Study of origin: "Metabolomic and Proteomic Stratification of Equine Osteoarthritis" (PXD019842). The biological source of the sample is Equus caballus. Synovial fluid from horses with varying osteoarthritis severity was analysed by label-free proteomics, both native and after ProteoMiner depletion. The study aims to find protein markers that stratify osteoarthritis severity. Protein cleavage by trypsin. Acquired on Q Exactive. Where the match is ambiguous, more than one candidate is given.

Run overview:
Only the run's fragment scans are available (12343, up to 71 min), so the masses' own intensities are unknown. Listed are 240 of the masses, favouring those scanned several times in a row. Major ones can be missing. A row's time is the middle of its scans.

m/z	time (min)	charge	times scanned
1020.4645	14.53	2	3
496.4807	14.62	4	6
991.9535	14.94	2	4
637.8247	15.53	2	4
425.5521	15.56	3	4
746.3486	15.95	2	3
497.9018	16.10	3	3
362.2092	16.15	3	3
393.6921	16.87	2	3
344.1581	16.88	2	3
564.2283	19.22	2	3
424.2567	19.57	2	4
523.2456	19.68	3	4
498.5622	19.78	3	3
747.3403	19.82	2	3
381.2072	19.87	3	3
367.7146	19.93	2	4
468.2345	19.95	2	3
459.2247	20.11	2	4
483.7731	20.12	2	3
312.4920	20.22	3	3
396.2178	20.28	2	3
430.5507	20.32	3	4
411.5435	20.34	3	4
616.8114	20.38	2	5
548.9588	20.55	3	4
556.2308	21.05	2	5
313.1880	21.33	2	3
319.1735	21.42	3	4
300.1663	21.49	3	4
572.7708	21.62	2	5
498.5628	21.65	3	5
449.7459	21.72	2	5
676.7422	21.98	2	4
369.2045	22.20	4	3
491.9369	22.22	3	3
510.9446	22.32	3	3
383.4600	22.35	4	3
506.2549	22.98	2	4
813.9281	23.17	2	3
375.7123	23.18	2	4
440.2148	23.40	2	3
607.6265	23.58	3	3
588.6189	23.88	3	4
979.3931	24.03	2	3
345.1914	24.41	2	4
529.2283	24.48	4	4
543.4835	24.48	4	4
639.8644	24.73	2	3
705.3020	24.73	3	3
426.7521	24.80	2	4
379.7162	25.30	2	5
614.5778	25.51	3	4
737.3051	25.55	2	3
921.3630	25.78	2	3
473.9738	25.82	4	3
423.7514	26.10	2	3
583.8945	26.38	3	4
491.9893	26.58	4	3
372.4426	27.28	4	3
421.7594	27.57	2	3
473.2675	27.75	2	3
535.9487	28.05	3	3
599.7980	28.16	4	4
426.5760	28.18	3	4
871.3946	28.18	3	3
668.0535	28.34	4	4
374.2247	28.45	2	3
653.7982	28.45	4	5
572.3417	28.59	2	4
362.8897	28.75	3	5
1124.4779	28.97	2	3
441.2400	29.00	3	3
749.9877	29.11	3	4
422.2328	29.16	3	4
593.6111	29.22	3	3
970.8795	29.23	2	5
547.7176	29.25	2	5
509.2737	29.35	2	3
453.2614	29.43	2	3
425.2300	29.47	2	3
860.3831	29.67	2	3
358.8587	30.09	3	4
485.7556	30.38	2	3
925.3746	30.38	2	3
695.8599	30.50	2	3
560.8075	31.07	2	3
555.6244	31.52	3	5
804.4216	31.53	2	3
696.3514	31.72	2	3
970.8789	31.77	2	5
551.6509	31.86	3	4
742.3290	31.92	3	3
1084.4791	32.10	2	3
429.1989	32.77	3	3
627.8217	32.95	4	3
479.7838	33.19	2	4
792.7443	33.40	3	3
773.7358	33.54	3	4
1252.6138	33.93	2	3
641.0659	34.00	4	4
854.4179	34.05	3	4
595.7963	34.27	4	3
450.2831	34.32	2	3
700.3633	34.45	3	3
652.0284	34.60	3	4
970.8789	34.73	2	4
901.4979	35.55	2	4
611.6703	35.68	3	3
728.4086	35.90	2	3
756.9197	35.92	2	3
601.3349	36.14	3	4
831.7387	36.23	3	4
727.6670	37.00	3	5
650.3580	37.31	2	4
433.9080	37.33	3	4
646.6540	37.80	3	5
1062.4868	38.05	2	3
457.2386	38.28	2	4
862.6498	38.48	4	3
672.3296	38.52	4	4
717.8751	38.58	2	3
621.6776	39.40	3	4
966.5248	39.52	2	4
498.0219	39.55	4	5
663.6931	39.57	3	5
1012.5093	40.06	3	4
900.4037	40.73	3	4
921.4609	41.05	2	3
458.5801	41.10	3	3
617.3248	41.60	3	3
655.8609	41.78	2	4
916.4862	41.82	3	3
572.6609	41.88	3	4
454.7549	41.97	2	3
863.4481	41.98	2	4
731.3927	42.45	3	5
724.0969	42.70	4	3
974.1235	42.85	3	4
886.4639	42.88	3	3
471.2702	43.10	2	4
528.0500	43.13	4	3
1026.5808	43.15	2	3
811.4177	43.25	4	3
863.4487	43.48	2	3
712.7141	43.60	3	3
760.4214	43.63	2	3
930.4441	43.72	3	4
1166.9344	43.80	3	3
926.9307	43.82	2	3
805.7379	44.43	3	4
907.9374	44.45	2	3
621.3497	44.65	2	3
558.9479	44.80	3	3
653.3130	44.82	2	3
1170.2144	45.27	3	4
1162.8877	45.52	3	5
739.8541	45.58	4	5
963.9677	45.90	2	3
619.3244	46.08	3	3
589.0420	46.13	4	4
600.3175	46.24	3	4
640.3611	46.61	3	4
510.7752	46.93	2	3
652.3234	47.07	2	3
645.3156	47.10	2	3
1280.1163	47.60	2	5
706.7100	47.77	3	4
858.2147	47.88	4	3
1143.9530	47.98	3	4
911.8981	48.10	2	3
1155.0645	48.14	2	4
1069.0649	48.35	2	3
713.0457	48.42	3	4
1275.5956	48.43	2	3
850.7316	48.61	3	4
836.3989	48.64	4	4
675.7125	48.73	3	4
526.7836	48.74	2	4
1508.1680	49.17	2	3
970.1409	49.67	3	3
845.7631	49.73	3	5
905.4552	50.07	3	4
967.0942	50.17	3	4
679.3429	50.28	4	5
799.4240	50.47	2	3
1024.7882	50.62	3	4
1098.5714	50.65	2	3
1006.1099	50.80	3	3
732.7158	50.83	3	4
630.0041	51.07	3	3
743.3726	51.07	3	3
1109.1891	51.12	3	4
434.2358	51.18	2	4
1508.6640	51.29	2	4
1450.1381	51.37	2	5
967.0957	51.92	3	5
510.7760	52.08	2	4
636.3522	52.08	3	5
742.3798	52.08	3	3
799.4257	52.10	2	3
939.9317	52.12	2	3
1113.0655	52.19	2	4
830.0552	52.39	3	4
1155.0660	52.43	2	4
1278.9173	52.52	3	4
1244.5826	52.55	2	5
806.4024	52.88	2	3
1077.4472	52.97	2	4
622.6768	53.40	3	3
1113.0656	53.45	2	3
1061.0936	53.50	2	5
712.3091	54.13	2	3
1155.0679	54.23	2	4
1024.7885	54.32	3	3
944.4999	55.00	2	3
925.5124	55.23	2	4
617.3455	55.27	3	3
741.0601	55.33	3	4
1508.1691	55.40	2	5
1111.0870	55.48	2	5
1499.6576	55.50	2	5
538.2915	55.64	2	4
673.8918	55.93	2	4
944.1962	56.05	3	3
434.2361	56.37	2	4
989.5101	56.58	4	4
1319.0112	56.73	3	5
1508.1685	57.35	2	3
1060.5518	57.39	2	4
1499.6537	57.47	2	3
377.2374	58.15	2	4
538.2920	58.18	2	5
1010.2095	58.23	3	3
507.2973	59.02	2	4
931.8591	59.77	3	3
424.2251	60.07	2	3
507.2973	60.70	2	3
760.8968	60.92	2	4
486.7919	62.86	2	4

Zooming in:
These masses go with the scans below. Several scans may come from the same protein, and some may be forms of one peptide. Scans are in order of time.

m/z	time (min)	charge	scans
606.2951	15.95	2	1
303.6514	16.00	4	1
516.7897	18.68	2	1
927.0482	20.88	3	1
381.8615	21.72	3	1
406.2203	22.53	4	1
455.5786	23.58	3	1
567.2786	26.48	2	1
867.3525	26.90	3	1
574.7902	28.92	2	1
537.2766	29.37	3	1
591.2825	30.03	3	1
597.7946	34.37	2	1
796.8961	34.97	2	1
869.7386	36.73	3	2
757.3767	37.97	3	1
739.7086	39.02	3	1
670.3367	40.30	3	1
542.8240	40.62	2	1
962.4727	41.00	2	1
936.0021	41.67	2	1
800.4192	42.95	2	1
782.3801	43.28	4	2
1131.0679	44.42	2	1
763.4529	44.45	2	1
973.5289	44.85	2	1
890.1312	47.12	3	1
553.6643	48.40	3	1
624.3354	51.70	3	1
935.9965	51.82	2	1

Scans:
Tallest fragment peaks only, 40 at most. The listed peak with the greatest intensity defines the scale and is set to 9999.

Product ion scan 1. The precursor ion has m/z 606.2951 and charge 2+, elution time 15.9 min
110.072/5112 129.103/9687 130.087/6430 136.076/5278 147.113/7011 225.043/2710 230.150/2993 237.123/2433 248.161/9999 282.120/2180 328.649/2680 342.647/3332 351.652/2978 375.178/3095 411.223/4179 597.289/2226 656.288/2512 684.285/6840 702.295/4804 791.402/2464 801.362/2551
Identified fragments:
147.113	y1
248.161	y2
411.223	y3
791.402	y7
702.295	b7
351.652	b7(2+)
801.362	b8
129.103	y1-H2O
130.087	y1-NH3
230.150	y2-H2O
684.285	b7-H2O
342.647	b7-H2O(2+)
597.289	p-H2O(2+)
282.120	int(HGS)
110.072	immonium H
136.076	immonium Y
Proposed sequence: EGPHGSHVYTK (confidence 99%)

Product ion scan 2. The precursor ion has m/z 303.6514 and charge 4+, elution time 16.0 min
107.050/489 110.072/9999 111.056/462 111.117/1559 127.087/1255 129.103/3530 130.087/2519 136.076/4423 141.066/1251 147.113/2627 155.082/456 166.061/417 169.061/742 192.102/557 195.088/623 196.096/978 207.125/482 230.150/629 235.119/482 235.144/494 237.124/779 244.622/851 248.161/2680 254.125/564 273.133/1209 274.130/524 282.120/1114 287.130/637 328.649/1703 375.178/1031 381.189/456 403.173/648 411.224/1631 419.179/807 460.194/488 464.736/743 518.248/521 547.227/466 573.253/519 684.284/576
The same neutral mass as scan 1, in a different charge state and at about the same time. Recurring here: that scan's y1, y2 and y3.
Identified fragments:
147.113	y1
248.161	y2
411.224	y3
464.736	y8(2+)
129.103	y1-H2O
130.087	y1-NH3
230.150	y2-H2O
169.061	b2-H2O
403.173	b4-H2O
460.194	b5-H2O
547.227	b6-H2O
684.284	b7-H2O
127.087	int(GP-CO)
155.082	int(GP)
195.088	int(HG)
207.125	int(PH-CO)
235.119	int(PH)
282.120	int(HGS)
381.189	int(GSHV)
419.179	int(HGSH)
110.072	immonium H
136.076	immonium Y
Proposed sequence: EGPHGSHVYTK (confidence 90%)

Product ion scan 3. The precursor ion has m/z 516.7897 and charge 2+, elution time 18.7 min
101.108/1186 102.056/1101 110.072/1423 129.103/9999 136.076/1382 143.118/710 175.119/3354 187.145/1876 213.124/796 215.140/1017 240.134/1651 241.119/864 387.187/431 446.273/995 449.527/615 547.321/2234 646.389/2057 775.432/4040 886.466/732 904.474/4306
Identified fragments:
175.119	y1
446.273	y4
547.321	y5
646.389	y6
775.432	y7
904.474	y8
387.187	b3
886.466	y8-H2O
240.134	b2-H2O
241.119	b2-NH3
101.108	a1
187.145	int(TL-CO)
215.140	int(TL)
102.056	immonium E
Proposed sequence: KEEVTGTLR (confidence 99%)

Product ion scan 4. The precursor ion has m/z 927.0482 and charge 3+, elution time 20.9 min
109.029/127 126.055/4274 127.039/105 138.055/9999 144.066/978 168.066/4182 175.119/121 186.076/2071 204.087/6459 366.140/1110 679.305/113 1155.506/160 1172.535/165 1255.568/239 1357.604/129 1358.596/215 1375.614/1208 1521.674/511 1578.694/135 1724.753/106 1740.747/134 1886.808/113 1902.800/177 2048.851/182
Identified fragments: no assignments
Proposed sequence: no peptide assigned

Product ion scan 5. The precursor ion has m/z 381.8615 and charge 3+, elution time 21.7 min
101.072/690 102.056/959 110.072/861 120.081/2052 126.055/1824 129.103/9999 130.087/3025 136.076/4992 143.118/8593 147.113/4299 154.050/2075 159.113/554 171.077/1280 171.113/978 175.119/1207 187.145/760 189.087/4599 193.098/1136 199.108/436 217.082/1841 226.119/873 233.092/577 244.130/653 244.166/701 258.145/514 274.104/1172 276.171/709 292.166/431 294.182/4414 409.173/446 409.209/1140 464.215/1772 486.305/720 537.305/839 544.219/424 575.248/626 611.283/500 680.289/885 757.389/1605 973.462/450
Identified fragments:
147.113	y1
294.182	y2
409.209	y3
537.305	y4
757.389	y6
973.462	y8
171.113	b2
258.145	b3
129.103	y1-H2O
130.087	y1-NH3
276.171	y2-H2O
143.118	a2
189.087	int(SE-CO)
217.082	int(SE)
244.130	int(KD)
274.104	int(SEG)
292.166	int(YK)
464.215	int(GYKD)
102.056	immonium E
120.081	immonium F
136.076	immonium Y
Proposed sequence: AVSEGYKDFK (confidence 99%)

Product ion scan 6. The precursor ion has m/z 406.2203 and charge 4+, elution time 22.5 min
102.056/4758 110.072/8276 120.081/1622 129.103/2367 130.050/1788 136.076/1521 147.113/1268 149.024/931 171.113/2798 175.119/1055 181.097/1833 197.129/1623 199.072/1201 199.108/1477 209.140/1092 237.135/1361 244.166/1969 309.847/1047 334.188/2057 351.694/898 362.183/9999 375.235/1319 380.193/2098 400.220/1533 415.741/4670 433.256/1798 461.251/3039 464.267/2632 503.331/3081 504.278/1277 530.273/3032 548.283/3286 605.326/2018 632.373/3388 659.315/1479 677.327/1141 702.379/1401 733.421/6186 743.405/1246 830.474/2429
Identified fragments:
147.113	y1
503.331	y4
632.373	y5
733.421	y6
830.474	y7
415.741	y7(2+)
464.267	y8(2+)
309.847	y8(3+)
380.193	b3
129.103	y1-H2O
362.183	b3-H2O
461.251	b4-H2O
548.283	b5-H2O
677.327	b6-H2O
102.056	a1
171.113	int(PT-CO)
181.097	int(PT-H2O)
199.108	int(PT)
209.140	int(HV-CO)
237.135	int(HV)
110.072	immonium H
Proposed sequence: EIHVSEPPTETVRK (confidence 99%)

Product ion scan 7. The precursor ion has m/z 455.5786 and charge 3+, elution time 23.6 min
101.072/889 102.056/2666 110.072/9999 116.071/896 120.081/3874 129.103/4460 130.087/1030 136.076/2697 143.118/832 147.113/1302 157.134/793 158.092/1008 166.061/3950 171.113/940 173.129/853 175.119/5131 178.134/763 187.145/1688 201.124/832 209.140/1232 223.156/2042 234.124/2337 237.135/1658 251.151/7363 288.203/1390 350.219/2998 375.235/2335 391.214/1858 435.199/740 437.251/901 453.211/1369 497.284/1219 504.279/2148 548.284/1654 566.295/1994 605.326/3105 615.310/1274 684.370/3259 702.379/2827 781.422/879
Identified fragments:
175.119	y1
375.235	y3
504.279	y4
605.326	y5
702.379	y6
251.151	b2
350.219	b3
437.251	b4
566.295	b5
158.092	y1-NH3
684.370	y6-H2O
781.422	y7-H2O
391.214	y7-H2O(2+)
548.284	b5-H2O
223.156	a2
173.129	int(TV-CO)
201.124	int(TV)
209.140	int(HV-CO)
237.135	int(HV)
453.211	int(HVSE)
102.056	immonium E
110.072	immonium H
Proposed sequence: IHVSEPPTETVR (confidence 99%)

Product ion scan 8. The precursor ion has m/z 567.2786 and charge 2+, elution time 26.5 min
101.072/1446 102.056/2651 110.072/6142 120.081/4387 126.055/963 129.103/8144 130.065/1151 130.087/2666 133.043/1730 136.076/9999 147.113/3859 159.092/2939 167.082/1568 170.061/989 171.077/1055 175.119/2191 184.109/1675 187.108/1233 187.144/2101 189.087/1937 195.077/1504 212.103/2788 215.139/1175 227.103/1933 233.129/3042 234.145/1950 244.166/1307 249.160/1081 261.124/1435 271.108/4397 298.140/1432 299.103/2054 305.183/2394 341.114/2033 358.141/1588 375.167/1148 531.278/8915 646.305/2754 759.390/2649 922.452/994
Identified fragments:
147.113	y1
234.145	y2
305.183	y3
531.278	y5
646.305	y6
759.390	y7
922.452	y8
212.103	b2
375.167	b3
129.103	y1-H2O
130.087	y1-NH3
195.077	b2-NH3
358.141	b3-NH3
184.109	a2
227.103	int(PE)
233.129	int(PY-CO)
261.124	int(PY)
298.140	int(PEA)
102.056	immonium E
136.076	immonium Y
Proposed sequence: NPYLDPEASK (confidence 99%)

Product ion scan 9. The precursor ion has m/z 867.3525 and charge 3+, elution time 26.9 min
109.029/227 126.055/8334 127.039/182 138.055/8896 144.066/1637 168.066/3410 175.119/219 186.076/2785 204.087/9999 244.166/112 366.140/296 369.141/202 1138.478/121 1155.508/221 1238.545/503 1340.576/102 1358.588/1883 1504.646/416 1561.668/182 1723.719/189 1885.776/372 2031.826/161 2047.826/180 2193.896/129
Identified fragments: no assignments
Proposed sequence: unassigned

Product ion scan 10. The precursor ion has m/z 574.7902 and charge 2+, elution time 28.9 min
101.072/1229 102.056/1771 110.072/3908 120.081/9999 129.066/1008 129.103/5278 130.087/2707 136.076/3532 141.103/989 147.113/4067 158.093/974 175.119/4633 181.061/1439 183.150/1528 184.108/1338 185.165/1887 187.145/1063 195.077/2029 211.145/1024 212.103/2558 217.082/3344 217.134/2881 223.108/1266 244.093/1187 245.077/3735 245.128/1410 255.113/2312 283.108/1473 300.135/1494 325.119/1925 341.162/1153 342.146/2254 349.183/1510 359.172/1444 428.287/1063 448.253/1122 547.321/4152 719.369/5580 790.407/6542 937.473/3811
Identified fragments:
175.119	y1
349.183	y3
448.253	y4
547.321	y5
719.369	y7
790.407	y8
937.473	y9
212.103	b2
359.172	b3
158.093	y1-NH3
245.128	y2-NH3
195.077	b2-NH3
341.162	b3-H2O
342.146	b3-NH3
184.108	a2
101.072	int(AG-CO)
129.066	int(AG)
244.093	int(AGD)
120.081	immonium F
Proposed sequence: NPFAGDVVSSR (confidence 99%)

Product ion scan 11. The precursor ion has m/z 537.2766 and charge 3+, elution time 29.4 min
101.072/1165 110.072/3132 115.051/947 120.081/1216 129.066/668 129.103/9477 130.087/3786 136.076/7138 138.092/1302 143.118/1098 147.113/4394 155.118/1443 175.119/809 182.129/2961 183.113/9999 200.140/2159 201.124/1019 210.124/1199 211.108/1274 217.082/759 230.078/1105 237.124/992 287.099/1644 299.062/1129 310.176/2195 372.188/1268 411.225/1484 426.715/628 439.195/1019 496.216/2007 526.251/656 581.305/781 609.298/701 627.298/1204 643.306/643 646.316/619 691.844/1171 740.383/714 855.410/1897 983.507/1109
Identified fragments:
147.113	y1
310.176	y2
411.225	y3
526.251	y4
740.383	y6
855.410	y7
691.844	y13(2+)
129.103	y1-H2O
130.087	y1-NH3
210.124	b2-H2O
211.108	b2-NH3
439.195	b5-H2O
496.216	b6-H2O
609.298	b7-H2O
426.715	b9-H2O(2+)
101.072	a1
200.140	a2
115.051	int(GG)
217.082	int(TD)
230.078	int(GGD)
287.099	int(GGDG)
136.076	immonium Y
Proposed sequence: QVGGDGIKDITDTYK (confidence 99%)

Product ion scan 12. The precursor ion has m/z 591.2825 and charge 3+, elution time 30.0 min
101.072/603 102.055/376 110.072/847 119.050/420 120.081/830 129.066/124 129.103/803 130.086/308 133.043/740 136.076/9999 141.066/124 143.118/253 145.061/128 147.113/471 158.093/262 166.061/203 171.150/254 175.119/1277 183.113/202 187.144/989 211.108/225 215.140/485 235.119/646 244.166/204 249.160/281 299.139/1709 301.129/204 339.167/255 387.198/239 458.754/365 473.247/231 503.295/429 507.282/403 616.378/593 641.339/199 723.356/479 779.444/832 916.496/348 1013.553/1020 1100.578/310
Identified fragments:
175.119	y1
503.295	y4
616.378	y5
779.444	y6
916.496	y7
458.754	y7(2+)
1013.553	y8
507.282	y8(2+)
1100.578	y9
723.356	y13(2+)
158.093	y1-NH3
299.139	a2
101.072	int(GA-CO)
129.066	int(GA)
235.119	int(PH)
301.129	int(HY)
110.072	immonium H
133.043	immonium C(cam)
136.076	immonium Y
Proposed sequence: YYGGAC[+57.0215]SPHYILNTR (confidence 99%)

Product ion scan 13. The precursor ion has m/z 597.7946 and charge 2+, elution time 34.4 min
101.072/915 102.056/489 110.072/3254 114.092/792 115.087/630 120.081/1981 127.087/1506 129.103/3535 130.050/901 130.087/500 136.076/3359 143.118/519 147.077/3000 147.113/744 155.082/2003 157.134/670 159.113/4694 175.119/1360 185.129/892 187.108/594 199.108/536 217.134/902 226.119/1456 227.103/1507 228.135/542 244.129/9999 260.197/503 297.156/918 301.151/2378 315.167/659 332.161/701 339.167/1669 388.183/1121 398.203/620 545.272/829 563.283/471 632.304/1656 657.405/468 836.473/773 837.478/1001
Identified fragments:
147.077	y1
301.151	y3
388.183	y4
632.304	y6
244.129	b2
315.167	b3
563.283	b5
130.050	y1-NH3
226.119	b2-H2O
227.103	b2-NH3
297.156	b3-H2O
545.272	b5-H2O
127.087	int(GP-CO)
155.082	int(GP)
199.108	int(TP)
332.161	int(PFS)
101.072	immonium Q
120.081	immonium F
Proposed sequence: DKAFTPFSGPQ (confidence 99%)

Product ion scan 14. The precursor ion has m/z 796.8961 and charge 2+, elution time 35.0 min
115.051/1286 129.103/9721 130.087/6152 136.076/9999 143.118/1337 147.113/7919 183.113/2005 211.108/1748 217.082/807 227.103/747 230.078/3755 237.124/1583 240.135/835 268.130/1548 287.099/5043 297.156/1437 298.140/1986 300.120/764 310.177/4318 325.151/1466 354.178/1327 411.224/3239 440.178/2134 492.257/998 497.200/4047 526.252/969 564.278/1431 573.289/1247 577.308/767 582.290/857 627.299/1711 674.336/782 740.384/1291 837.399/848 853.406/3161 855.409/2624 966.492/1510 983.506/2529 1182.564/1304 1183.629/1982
Compared with scan 11, this peptide measures about 17.03 Da lighter. The peaks in common include scan 11's y1, y2, y3, y4, y6 and y7.
Identified fragments:
147.113	y1
310.177	y2
411.224	y3
526.252	y4
627.299	y5
740.384	y6
855.409	y7
983.506	y8
492.257	y8(2+)
577.308	y10(2+)
211.108	b2
268.130	b3
325.151	b4
440.178	b5
497.200	b6
853.406	b9
966.492	b10
1182.564	b12
129.103	y1-H2O
130.087	y1-NH3
837.399	y7-H2O
183.113	a2
240.135	a3
297.156	a4
115.051	int(GG)
217.082	int(TD)
230.078	int(GGD)
287.099	int(GGDG)
136.076	immonium Y
Proposed sequence: [-17.0265]-QVGGDGIKDITDTYK (confidence 99%)

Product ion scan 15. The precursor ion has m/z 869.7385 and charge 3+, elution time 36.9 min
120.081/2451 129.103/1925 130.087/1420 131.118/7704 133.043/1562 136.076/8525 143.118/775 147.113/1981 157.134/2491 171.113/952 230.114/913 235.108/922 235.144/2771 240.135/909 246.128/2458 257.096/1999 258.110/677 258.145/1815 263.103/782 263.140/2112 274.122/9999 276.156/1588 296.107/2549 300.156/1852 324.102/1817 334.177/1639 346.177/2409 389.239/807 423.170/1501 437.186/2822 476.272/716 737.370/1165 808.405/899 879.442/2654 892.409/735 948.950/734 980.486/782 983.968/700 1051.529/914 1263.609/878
Identified fragments:
147.113	y1
276.156	y2
389.239	y3
476.272	y4
737.370	y7
808.405	y8
879.442	y9
980.486	y10
1051.529	y11
274.122	b2
437.186	b3
129.103	y1-H2O
130.087	y1-NH3
258.145	y2-H2O
246.128	a2
143.118	int(VA-CO)
171.113	int(VA)
230.114	int(AAS)
235.144	int(YV-CO)
258.110	int(EQ)
263.140	int(YV)
296.107	int(C[+57.0215]Y-CO)
324.102	int(C[+57.0215]Y)
334.177	int(YVA)
423.170	int(C[+57.0215]YV)
120.081	immonium F
133.043	immonium C(cam)
136.076	immonium Y
Proposed sequence: LC[+57.0215]YVALD[+57.0215]FEQEMATAASSSSLEK (confidence 30%); LC[+57.0215]YVALDFEQEM[+57.0215]ATAASSSSLEK (confidence 10%); LC[+57.0215]YVALDFE[+57.0215]QEMATAASSSSLEK (confidence 10%); LC[+57.0215]YVALDFEQE[+57.0215]MATAASSSSLEK (confidence 10%)
The peaks do not settle the modification site.

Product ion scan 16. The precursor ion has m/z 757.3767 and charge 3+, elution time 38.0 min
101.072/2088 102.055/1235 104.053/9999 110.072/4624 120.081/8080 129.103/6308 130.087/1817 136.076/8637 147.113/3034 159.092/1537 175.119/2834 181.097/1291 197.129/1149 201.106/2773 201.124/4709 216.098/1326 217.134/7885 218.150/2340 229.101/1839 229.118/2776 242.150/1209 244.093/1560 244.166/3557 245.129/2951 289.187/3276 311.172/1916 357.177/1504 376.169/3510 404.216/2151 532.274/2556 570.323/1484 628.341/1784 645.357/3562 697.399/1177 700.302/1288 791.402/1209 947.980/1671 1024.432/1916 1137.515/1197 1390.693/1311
Identified fragments:
147.113	y1
218.150	y2
289.187	y3
404.216	y4
532.274	y5
645.357	y6
947.980	y18(2+)
229.101	b2
376.169	b3
700.302	b13(2+)
129.103	y1-H2O
130.087	y1-NH3
201.124	y2-NH3
1137.515	b11-H2O
201.106	a2
197.129	int(PV)
216.098	int(QD-CO)
217.134	int(PF-CO)
229.118	int(DL)
242.150	int(LQ)
244.093	int(QD)
245.129	int(PF)
311.172	int(PVN)
357.177	int(LQD)
101.072	immonium Q
102.055	immonium E
104.053	immonium M
110.072	immonium H
120.081	immonium F
Proposed sequence: MPFPVNHGTSSEDLLLQDAAK (confidence 99%)

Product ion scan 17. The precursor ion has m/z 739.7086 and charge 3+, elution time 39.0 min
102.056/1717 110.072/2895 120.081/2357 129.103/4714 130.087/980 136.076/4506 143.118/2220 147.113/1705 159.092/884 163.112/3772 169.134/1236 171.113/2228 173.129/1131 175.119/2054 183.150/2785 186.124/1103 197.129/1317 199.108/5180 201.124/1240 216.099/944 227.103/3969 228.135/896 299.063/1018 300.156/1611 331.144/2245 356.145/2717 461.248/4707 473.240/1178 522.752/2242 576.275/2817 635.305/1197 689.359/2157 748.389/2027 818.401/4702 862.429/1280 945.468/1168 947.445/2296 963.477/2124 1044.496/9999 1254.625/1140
Identified fragments:
175.119	y1
461.248	y4
576.275	y5
689.359	y6
818.401	y7
947.445	y8
1044.496	y9
522.752	y9(2+)
1254.625	y11
635.305	b5
748.389	b6
862.429	b7
963.477	b8
945.468	b8-H2O
473.240	b8-H2O(2+)
171.113	int(TP-CO)
199.108	int(TP)
216.099	int(NT)
227.103	int(PE)
228.135	int(LN)
300.156	int(IDA)
356.145	int(PEE)
102.056	immonium E
136.076	immonium Y
Proposed sequence: KLDDYLNTPLPEEIDANTR (confidence 99%)

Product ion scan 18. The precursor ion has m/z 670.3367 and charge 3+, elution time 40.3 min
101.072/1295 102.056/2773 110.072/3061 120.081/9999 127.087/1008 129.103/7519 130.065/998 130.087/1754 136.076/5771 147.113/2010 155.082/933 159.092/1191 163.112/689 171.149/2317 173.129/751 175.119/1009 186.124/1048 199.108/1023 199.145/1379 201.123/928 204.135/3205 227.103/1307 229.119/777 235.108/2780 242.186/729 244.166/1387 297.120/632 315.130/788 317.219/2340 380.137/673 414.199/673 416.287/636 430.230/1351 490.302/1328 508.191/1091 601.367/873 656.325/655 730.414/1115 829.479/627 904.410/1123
Identified fragments:
147.113	y1
204.135	y2
317.219	y3
416.287	y4
244.166	y5(2+)
601.367	y6
730.414	y7
829.479	y8
242.186	b2
904.410	b8
129.103	y1-H2O
130.087	y1-NH3
186.124	y2-H2O
297.120	int(ENA-H2O)
315.130	int(ENA)
414.199	int(VENA)
430.230	int(KSDV)
102.056	immonium E
120.081	immonium F
Proposed sequence: LKSDVDMDFEVENAVLGK (confidence 99%)

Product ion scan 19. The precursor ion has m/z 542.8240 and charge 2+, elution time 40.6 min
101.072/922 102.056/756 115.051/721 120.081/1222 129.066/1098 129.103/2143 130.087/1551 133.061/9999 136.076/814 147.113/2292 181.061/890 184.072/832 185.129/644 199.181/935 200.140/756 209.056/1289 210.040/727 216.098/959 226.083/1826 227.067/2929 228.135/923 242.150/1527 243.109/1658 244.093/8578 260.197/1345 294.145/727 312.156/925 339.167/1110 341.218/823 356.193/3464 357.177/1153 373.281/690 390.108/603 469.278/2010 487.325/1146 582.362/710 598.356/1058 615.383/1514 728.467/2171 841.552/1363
Identified fragments:
147.113	y1
260.197	y2
373.281	y3
487.325	y4
615.383	y5
728.467	y6
841.552	y7
244.093	b2
357.177	b3
129.103	y1-H2O
130.087	y1-NH3
598.356	y5-NH3
226.083	b2-H2O
227.067	b2-NH3
339.167	b3-H2O
216.098	a2
200.140	int(NL-CO)
228.135	int(NL)
242.150	int(QL)
243.109	int(QN)
341.218	int(NLL)
356.193	int(IQN)
469.278	int(LIQN)
101.072	immonium Q
Proposed sequence: DQLIQNLLK (confidence 99%)

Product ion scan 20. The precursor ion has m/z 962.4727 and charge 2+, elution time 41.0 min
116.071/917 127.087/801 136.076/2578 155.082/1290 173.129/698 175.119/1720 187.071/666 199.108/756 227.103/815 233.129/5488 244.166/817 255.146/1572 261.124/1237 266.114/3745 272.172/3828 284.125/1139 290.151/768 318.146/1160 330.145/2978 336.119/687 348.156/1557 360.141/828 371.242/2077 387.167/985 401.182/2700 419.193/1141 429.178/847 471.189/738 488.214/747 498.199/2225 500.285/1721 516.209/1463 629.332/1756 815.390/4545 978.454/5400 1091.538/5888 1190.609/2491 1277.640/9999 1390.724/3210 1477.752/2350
Identified fragments:
175.119	y1
272.172	y2
371.242	y3
500.285	y4
629.332	y5
815.390	y7
978.454	y8
1091.538	y9
1190.609	y10
1277.640	y11
1390.724	y12
1477.752	y13
187.071	b2
284.125	b3
255.146	y2-NH3
266.114	b3-H2O
429.178	b4-H2O
516.209	b5-H2O
127.087	int(GP-CO)
155.082	int(GP)
233.129	int(PY-CO)
261.124	int(PY)
318.146	int(GPY)
330.145	int(PYS-H2O)
348.156	int(PYS)
136.076	immonium Y
Proposed sequence: EGPYSISVLYGEEEVPR (confidence 99%)

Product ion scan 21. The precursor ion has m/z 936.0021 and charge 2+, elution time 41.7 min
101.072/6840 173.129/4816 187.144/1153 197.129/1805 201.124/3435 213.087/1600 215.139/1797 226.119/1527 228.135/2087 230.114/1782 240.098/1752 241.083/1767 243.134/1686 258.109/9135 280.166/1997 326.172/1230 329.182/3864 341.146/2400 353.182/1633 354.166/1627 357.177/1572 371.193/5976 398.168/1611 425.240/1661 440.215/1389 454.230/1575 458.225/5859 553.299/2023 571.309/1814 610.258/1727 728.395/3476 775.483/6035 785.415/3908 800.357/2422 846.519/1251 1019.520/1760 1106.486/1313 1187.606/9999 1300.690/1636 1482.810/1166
Identified fragments:
728.395	y6
785.415	y7
1019.520	y9
1187.606	y11
1300.690	y12
201.124	b2
329.182	b3
458.225	b4
571.309	b5
440.215	b4-H2O
553.299	b5-H2O
173.129	a2
341.146	int(PQD)
353.182	int(QEL-H2O)
357.177	int(VQE)
371.193	int(QEL)
398.168	int(GPQD)
454.230	int(PQDL)
101.072	immonium Q
Proposed sequence: TVQELLPASFGPQDLQK (confidence 99%)

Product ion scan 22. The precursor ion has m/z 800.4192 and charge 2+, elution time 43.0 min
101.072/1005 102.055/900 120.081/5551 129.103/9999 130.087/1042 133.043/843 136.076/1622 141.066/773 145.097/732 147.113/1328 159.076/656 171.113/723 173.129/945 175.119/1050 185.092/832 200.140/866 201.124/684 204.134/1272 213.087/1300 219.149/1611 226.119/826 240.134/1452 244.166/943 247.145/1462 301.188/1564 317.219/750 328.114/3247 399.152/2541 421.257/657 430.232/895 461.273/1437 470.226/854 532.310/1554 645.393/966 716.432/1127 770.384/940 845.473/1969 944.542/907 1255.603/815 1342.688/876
Identified fragments:
147.113	y1
204.134	y2
317.219	y3
461.273	y5
532.310	y6
645.393	y7
716.432	y8
845.473	y9
944.542	y10
1342.688	y14
159.076	b2
470.226	b5
129.103	y1-H2O
130.087	y1-NH3
141.066	b2-H2O
240.134	b3-H2O
328.114	int(PDD)
399.152	int(PDDA)
102.055	immonium E
Proposed sequence: GTVPDDAVEALAGSLGK (confidence 99%)

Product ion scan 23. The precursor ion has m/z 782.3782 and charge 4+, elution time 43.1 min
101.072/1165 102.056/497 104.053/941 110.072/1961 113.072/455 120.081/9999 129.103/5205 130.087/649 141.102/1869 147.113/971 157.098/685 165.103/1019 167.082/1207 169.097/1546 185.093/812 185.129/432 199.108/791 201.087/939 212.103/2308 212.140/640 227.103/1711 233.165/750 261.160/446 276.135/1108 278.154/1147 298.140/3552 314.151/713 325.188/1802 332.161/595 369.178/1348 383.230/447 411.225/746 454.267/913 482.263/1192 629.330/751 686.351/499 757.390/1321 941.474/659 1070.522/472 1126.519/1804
Identified fragments: no assignments
Proposed sequence: none found

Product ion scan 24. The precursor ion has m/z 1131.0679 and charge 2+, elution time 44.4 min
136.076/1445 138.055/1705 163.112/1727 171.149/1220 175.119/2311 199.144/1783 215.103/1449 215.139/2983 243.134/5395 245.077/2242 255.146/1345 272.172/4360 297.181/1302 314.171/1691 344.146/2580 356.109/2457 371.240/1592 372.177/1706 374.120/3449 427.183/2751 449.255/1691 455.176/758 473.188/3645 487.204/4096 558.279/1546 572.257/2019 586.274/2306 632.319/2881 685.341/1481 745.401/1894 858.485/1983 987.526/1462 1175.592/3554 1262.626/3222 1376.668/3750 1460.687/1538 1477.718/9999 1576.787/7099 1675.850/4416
Identified fragments:
175.119	y1
272.172	y2
371.240	y3
632.319	y5
745.401	y6
858.485	y7
987.526	y8
1175.592	y10
1262.626	y11
1376.668	y12
1477.718	y13
1576.787	y14
1675.850	y15
243.134	b2
372.177	b3
487.204	b4
586.274	b5
685.341	b6
255.146	y2-NH3
1460.687	y13-NH3
215.139	a2
558.279	a5
171.149	int(VV-CO)
199.144	int(VV)
215.103	int(DV)
245.077	int(ED)
314.171	int(DVV)
344.146	int(EDV)
356.109	int(EED-H2O)
374.120	int(EED)
473.188	int(EEDV)
Proposed sequence: IEEDVVVTNSGMELLTC[+57.0215]VPR (confidence 99%)

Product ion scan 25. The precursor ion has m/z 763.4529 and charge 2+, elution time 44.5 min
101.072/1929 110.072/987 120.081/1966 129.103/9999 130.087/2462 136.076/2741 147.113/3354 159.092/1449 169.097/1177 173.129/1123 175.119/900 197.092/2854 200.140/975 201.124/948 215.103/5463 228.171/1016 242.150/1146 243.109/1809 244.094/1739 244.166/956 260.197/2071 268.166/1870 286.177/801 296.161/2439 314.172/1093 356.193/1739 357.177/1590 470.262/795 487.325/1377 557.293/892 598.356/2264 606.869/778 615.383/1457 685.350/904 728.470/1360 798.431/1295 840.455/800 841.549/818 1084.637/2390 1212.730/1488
Against scan 19, this peptide measures about 441.26 Da heavier. The peaks in common include scan 19's y1, y2, y4, y5, y6 and y7. Moved by the same mass: that scan's b2 to 685.350 (b6 here), b3 to 798.431 (b7 here).
Identified fragments:
147.113	y1
260.197	y2
487.325	y4
615.383	y5
728.470	y6
841.549	y7
1084.637	y9
1212.730	y10
606.869	y10(2+)
215.103	b2
314.172	b3
557.293	b5
685.350	b6
798.431	b7
129.103	y1-H2O
130.087	y1-NH3
598.356	y5-NH3
197.092	b2-H2O
296.161	b3-H2O
286.177	a3
173.129	int(TV-CO)
201.124	int(TV)
228.171	int(VK)
242.150	int(QL)
243.109	int(QN)
244.094	int(DQ)
356.193	int(IQN)
357.177	int(DQL)
470.262	int(DQLI)
101.072	immonium Q
Proposed sequence: [+42.0106]-ATVKDQLIQNLLK (confidence 99%)

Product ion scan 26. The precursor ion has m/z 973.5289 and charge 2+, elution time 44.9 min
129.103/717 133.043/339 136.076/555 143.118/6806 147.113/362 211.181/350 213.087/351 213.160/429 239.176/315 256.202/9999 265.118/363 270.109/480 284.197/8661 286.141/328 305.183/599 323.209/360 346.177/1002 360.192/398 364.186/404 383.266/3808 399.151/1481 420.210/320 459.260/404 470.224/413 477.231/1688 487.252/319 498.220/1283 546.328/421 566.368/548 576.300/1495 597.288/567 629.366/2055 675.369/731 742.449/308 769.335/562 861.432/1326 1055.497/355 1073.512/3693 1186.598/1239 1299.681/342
Identified fragments:
147.113	y1
305.183	y3
420.210	y4
477.231	y5
576.300	y6
675.369	y7
861.432	y9
1073.512	y11
1186.598	y12
1299.681	y13
284.197	b2
383.266	b3
546.328	b4
129.103	y1-H2O
1055.497	y11-H2O
629.366	b5-H2O
742.449	b6-H2O
143.118	a1
256.202	a2
213.087	int(PD)
213.160	int(LV)
265.118	int(YT)
270.109	int(PDG)
286.141	int(GEV)
346.177	int(VYT-H2O)
364.186	int(VYT)
399.151	int(PDGE)
498.220	int(PDGEV)
597.288	int(PDGEVV)
136.076	immonium Y
Proposed sequence: [+57.0215]-LLVYTILPDGEVVGDSAK (confidence 75%)

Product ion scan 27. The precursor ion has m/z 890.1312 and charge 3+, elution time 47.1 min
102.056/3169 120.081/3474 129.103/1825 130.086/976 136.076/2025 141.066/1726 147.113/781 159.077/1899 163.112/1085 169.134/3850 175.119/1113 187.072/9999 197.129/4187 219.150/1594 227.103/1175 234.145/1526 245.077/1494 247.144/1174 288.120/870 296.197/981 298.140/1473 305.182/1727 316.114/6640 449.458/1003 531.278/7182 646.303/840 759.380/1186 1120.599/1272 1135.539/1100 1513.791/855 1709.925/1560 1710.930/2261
Relative to scan 8, this peptide measures about 1534.83 Da heavier. The peaks in common include scan 8's y1, y2, y3, y5 and y6.
Identified fragments:
147.113	y1
234.145	y2
305.182	y3
531.278	y5
646.303	y6
1120.599	y20(2+)
187.072	b2
316.114	b3
129.103	y1-H2O
130.086	y1-NH3
159.077	a2
288.120	a3
169.134	int(PV-CO)
197.129	int(PV)
227.103	int(PE)
245.077	int(DE)
296.197	int(PVV)
298.140	int(PEA)
102.056	immonium E
136.076	immonium Y
Proposed sequence: ADELPVVSNLILDRNPYLDPEASK (confidence 90%)

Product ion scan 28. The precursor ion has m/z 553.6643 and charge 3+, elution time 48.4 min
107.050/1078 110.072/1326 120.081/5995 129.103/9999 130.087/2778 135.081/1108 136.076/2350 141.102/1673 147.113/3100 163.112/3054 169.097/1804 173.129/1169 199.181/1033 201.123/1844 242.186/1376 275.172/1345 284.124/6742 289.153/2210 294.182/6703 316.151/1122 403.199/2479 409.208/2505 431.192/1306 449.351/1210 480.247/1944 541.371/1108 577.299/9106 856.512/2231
Identified fragments:
147.113	y1
294.182	y2
409.208	y3
480.247	y4
577.299	y5
289.153	y5(2+)
242.186	b2
541.371	b5
856.512	b8
129.103	y1-H2O
130.087	y1-NH3
141.102	int(PA-CO)
169.097	int(PA)
173.129	int(SL-CO)
201.123	int(SL)
284.124	int(PAD)
316.151	int(LSD)
431.192	int(PADF)
120.081	immonium F
Proposed sequence: LKVSLLSDLLPADFK (confidence 99%)

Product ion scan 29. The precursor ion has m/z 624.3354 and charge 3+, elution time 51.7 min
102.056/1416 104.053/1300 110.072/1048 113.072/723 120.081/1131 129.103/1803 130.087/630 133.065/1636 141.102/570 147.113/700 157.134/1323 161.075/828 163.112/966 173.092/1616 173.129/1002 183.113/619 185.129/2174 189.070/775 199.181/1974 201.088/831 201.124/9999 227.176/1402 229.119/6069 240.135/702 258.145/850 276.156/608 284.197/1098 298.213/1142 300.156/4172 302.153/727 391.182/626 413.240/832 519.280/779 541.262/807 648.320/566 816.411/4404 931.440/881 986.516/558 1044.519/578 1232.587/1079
Identified fragments:
147.113	y1
276.156	y2
391.182	y3
519.280	y4
648.320	y5
816.411	y7
931.440	y8
1044.519	y9
1232.587	y11
229.119	b2
300.156	b3
413.240	b4
129.103	y1-H2O
130.087	y1-NH3
258.145	y2-H2O
201.124	a2
157.134	int(LA-CO)
161.075	int(GM-CO)
173.092	int(AE-CO)
185.129	int(LA)
189.070	int(GM)
199.181	int(IL-CO)
201.088	int(AE)
227.176	int(IL)
284.197	int(LLG)
298.213	int(LAI)
302.153	int(LGM)
541.262	int(PAEKD)
102.056	immonium E
104.053	immonium M
Proposed sequence: DLAILLGMLDPAEKDEK (confidence 99%)

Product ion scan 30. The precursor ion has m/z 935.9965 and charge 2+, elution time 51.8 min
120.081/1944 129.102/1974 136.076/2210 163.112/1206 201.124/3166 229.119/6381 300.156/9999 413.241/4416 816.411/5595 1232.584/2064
The same neutral mass as scan 29, at another charge and at about the same time. Shared peaks include scan 29's b2, b3, b4, y7 and y11.
Identified fragments:
816.411	y7
1232.584	y11
229.119	b2
300.156	b3
413.241	b4
129.102	y1-H2O
201.124	a2
Proposed sequence: DLAILLGMLDPAEKDEK (confidence 90%)

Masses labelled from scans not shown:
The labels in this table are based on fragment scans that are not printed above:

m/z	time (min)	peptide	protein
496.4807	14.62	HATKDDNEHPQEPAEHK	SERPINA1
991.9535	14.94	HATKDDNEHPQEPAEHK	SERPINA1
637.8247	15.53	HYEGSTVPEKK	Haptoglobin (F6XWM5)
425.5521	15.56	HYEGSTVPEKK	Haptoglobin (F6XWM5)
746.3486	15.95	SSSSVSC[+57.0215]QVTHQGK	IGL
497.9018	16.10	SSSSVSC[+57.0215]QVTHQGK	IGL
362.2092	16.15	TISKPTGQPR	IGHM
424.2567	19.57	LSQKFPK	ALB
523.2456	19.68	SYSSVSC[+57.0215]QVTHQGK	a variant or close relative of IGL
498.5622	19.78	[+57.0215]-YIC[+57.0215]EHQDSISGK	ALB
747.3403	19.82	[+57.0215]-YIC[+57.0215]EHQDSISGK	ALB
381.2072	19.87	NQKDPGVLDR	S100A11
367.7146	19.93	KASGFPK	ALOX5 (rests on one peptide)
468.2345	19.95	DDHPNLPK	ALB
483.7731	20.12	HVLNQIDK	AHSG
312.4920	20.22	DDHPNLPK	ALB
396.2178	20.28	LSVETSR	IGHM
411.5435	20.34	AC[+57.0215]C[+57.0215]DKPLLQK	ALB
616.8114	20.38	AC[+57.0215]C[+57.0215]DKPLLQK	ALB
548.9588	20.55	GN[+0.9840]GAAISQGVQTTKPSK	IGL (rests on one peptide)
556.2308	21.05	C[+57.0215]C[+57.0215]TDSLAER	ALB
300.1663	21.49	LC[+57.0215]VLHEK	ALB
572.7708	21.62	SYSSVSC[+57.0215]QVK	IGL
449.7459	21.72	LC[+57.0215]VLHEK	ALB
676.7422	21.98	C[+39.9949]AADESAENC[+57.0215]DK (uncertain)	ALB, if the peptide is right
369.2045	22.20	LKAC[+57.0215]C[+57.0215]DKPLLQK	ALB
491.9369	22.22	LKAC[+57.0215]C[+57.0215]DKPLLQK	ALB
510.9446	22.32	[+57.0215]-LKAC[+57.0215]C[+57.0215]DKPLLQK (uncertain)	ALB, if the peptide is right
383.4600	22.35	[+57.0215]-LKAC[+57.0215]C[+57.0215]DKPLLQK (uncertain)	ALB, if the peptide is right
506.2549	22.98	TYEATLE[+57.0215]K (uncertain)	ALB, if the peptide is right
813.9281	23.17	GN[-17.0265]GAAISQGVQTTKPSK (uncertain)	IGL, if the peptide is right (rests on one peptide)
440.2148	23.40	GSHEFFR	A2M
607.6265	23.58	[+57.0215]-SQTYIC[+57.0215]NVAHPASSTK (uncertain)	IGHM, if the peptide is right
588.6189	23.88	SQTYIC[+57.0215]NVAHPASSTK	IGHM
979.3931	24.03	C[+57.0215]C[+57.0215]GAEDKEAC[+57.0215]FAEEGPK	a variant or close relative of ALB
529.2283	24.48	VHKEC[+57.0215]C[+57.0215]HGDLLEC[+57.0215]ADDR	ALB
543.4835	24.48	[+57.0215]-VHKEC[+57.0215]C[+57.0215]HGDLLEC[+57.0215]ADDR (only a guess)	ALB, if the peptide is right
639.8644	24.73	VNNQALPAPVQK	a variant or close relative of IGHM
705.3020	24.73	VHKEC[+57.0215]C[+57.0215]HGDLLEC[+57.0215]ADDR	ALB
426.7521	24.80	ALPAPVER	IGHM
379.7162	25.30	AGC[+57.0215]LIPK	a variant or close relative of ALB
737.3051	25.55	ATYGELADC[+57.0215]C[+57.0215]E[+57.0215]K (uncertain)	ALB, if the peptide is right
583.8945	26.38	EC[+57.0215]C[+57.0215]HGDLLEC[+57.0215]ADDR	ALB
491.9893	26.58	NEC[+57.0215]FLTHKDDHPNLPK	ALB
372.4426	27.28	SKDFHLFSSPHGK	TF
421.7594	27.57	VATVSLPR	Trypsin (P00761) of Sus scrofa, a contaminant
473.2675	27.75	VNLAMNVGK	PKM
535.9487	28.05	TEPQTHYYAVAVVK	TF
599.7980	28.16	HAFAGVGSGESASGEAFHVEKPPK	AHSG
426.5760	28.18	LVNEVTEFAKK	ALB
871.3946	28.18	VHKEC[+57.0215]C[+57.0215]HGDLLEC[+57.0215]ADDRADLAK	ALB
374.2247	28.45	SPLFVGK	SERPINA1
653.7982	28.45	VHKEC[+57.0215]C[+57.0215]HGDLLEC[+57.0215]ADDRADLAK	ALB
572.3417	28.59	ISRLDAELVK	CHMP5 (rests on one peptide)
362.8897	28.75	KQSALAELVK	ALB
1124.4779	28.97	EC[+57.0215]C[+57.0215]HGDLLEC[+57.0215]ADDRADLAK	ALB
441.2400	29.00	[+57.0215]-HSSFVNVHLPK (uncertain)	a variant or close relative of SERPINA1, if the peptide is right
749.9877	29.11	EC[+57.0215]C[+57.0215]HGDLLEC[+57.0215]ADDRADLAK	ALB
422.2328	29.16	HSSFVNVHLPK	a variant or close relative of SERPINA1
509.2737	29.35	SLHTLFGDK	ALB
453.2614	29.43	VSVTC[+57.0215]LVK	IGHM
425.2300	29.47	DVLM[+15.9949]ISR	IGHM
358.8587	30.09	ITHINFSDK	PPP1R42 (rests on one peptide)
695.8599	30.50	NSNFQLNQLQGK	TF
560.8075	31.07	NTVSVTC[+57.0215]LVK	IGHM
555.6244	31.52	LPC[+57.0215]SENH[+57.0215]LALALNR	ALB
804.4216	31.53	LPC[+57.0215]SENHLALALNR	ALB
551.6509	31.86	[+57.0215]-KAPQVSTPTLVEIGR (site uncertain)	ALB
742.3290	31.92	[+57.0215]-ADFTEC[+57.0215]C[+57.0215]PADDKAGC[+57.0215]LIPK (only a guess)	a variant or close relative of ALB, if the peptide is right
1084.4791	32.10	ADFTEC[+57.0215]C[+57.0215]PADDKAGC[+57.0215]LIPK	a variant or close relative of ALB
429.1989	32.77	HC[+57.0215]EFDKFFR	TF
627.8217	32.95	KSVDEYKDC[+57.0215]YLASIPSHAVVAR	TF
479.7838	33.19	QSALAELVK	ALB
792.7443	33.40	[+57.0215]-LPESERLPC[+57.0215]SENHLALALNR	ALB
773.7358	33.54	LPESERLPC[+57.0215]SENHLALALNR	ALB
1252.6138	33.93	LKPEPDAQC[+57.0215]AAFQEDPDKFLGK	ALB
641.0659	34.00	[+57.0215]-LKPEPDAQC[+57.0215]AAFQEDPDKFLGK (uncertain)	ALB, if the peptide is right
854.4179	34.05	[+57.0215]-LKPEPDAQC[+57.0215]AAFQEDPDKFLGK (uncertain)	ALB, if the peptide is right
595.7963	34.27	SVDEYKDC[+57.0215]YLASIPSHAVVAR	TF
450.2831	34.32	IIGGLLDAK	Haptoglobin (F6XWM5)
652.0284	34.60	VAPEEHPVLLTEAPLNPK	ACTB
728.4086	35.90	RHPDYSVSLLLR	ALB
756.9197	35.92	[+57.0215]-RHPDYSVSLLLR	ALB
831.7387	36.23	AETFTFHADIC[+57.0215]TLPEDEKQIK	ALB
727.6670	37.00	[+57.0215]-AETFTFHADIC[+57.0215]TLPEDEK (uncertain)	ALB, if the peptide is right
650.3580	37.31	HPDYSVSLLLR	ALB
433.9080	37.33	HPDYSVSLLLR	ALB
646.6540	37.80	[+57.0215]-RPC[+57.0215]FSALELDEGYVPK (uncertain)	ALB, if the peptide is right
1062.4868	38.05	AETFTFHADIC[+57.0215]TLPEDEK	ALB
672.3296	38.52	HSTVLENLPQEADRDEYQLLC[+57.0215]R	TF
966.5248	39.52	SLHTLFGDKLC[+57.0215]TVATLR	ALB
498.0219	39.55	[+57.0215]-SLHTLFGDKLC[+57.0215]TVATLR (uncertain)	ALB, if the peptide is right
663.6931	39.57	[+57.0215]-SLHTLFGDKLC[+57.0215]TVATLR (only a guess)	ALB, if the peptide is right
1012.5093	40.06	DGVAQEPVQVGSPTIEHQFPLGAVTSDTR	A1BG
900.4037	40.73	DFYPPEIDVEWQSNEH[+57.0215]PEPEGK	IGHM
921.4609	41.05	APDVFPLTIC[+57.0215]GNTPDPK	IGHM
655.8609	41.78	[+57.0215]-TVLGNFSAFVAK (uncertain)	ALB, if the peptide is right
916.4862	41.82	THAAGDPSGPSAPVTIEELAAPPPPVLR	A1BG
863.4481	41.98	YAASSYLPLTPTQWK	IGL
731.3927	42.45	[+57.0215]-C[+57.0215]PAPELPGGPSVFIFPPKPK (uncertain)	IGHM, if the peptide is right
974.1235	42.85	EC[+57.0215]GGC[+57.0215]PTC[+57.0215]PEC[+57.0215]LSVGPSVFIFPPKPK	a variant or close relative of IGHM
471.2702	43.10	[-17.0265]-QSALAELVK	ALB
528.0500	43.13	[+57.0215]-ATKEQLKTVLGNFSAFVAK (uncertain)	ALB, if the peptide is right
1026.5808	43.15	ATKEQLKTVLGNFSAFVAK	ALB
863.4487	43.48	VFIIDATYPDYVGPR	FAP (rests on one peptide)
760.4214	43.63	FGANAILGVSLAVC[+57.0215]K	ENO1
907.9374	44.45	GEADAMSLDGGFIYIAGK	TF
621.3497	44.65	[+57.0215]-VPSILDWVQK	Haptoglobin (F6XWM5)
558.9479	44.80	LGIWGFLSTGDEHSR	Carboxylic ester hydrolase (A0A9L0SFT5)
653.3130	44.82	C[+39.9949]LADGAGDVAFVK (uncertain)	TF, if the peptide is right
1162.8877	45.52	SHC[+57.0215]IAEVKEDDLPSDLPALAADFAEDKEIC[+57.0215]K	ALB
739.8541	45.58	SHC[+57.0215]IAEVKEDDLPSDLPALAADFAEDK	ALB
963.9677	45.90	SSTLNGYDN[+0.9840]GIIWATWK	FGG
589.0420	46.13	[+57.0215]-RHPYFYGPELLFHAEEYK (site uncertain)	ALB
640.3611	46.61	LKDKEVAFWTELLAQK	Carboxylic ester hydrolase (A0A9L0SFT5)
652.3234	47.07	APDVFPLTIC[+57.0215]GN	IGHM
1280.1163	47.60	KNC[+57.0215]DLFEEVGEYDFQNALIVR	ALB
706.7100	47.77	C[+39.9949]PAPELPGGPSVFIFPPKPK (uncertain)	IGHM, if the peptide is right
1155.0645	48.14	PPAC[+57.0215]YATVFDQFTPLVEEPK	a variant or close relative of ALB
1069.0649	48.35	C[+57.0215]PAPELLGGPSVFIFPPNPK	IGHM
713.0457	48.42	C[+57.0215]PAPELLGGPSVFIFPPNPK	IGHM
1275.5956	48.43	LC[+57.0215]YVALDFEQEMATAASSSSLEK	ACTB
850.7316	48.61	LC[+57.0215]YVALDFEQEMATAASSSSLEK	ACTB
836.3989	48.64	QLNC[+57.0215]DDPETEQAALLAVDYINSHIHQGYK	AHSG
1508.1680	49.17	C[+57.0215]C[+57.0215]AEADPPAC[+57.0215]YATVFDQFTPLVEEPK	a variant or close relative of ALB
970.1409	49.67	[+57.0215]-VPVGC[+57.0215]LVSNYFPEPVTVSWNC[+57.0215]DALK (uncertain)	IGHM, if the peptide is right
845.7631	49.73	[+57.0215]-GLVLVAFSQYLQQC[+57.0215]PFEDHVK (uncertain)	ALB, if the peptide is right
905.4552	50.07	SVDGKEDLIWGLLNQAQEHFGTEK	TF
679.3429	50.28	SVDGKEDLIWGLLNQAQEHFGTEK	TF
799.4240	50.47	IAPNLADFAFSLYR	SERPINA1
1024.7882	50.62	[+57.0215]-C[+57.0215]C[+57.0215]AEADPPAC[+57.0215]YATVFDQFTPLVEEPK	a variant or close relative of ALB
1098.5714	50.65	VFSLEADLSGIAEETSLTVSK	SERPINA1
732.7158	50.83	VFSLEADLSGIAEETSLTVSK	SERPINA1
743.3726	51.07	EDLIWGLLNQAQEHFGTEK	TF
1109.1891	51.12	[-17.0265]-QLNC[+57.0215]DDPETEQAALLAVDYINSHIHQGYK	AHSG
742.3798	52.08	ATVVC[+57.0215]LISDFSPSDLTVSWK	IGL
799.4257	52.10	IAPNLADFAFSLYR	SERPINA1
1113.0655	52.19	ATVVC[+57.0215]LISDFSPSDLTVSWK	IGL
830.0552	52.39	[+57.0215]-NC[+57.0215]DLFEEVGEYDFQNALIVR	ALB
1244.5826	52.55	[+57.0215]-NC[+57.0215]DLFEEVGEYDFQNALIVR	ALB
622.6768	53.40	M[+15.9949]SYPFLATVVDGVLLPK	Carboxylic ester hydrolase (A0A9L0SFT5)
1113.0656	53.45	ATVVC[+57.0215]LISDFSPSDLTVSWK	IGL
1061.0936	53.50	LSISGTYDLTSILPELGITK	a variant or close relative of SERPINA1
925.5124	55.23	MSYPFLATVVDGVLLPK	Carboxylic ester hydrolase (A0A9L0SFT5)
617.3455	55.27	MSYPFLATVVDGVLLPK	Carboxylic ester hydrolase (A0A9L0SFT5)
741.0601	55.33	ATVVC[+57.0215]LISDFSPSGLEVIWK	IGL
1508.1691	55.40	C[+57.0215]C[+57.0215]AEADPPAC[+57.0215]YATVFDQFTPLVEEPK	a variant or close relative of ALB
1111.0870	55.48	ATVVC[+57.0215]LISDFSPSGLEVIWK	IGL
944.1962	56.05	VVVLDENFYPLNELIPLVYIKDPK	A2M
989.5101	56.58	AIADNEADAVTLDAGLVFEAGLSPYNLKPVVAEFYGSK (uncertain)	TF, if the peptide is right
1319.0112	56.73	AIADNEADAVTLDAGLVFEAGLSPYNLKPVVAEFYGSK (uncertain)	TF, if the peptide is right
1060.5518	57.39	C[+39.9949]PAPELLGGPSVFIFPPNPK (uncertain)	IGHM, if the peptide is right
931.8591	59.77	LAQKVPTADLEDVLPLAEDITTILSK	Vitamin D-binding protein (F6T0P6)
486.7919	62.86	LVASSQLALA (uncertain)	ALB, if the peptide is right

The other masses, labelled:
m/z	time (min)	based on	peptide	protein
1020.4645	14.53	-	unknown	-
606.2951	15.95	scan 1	EGPHGSHVYTK	A2M
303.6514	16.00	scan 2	EGPHGSHVYTK	A2M
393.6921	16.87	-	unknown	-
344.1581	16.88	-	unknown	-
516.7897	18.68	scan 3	KEEVTGTLR	TLN1
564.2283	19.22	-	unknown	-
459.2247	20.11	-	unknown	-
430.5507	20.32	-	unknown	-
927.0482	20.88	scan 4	unknown	-
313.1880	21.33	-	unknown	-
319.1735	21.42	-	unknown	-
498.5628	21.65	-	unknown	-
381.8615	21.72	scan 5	AVSEGYKDFK	Cytidine deaminase (A0A9L0TJZ7)
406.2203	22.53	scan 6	EIHVSEPPTETVRK	A2M
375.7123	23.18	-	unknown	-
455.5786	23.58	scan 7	IHVSEPPTETVR	A2M
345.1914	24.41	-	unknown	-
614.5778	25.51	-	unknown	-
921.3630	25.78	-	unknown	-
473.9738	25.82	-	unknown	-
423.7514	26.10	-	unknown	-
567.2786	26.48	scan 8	NPYLDPEASK	CD14
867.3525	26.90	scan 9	unknown	-
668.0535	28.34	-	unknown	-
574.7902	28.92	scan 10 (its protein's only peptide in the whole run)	NPFAGDVVSSR	CHL1 (rests on one peptide)
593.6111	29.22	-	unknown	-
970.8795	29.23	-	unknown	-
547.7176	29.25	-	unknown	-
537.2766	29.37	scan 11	QVGGDGIKDITDTYK	F13A1
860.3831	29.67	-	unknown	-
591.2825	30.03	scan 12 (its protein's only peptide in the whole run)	YYGGAC[+57.0215]SPHYILNTR	C8B (rests on one peptide)
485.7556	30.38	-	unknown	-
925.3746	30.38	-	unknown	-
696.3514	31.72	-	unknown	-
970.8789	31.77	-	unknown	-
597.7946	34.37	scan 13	DKAFTPFSGPQ	PEPD
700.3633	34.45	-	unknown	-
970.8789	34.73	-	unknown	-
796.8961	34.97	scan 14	[-17.0265]-QVGGDGIKDITDTYK	F13A1
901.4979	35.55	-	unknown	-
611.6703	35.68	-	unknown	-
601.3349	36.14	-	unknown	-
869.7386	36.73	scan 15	LC[+57.0215]YVALD[+57.0215]FEQEMATAASSSSLEK (only a guess)	ACTB, if the peptide is right
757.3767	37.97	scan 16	MPFPVNHGTSSEDLLLQDAAK	a variant or close relative of UCHL1
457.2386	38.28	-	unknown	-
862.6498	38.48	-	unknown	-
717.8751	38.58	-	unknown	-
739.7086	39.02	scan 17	KLDDYLNTPLPEEIDANTR	CLIC5
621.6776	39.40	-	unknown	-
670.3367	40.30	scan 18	LKSDVDMDFEVENAVLGK	F13A1
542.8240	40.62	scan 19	DQLIQNLLK	LDHA
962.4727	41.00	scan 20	EGPYSISVLYGEEEVPR	FLNA
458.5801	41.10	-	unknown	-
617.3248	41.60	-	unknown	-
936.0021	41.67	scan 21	TVQELLPASFGPQDLQK	Cytidine deaminase (A0A9L0TJZ7)
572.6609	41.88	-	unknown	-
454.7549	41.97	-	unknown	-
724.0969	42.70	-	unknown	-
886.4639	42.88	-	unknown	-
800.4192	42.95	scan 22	GTVPDDAVEALAGSLGK	CAST
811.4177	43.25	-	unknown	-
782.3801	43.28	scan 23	unknown	-
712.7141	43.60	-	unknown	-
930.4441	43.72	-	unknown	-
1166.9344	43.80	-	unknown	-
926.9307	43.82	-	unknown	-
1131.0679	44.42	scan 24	IEEDVVVTNSGMELLTC[+57.0215]VPR	PEPD
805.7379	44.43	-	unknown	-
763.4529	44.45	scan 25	[+42.0106]-ATVKDQLIQNLLK	LDHA
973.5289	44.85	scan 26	[+57.0215]-LLVYTILPDGEVVGDSAK (uncertain)	A2M, if the peptide is right
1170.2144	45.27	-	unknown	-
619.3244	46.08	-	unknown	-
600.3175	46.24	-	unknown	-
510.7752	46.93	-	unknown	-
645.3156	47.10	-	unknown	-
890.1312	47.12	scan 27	ADELPVVSNLILDRNPYLDPEASK	CD14
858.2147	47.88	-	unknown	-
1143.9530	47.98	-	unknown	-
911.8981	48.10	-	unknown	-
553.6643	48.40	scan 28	LKVSLLSDLLPADFK	FGA
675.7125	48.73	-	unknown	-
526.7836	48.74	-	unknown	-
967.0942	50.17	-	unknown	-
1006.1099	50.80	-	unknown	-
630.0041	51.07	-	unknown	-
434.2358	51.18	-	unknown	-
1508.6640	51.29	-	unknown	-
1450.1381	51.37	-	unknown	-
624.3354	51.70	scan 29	DLAILLGMLDPAEKDEK	PRDX6
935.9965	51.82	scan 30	DLAILLGMLDPAEKDEK	PRDX6
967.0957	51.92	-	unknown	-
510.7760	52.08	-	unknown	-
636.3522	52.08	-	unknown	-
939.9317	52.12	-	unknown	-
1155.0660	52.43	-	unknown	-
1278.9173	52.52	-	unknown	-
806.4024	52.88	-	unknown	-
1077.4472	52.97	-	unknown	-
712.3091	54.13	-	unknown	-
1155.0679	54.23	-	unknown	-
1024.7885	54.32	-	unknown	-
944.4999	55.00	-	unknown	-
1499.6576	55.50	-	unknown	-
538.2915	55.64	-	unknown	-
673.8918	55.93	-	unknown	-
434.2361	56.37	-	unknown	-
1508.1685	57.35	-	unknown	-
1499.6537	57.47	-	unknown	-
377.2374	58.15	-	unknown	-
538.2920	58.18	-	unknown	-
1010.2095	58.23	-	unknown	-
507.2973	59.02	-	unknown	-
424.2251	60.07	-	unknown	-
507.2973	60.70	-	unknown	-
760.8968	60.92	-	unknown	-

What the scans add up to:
- Scans 1, 2, 6 and 7: 3 peptides of Alpha-2-macroglobulin (A2M, F6RI47). These scans cover residues 723-736 and 1140-1150 of its 1476 residues. Scan 26 may belong here too.
- Scans 5 and 21: 2 peptides of Cytidine deaminase (A0A9L0TJZ7). These scans cover residues 74-83 and 128-144 of its 146 residues.
- Scans 8 and 27: 2 peptides of Monocyte differentiation antigen CD14 (CD14, Q9TTT3). These scans cover residues 311-334 of its 369 residues.
- Scans 11, 14 and 18: 2 peptides of Coagulation factor XIII A chain (F13A1, F6UZI2). These scans cover residues 469-483 and 515-532 of its 732 residues.
- Scans 13 and 24: 2 peptides of Xaa-Pro dipeptidase (PEPD, A0A9L0TT35). These scans cover residues 473-492 and 505-515 of its 515 residues.
- Scans 19 and 25: 2 peptides of L-lactate dehydrogenase (LDHA, A0A9L0S7B8). These scans cover residues 96-108 of its 426 residues.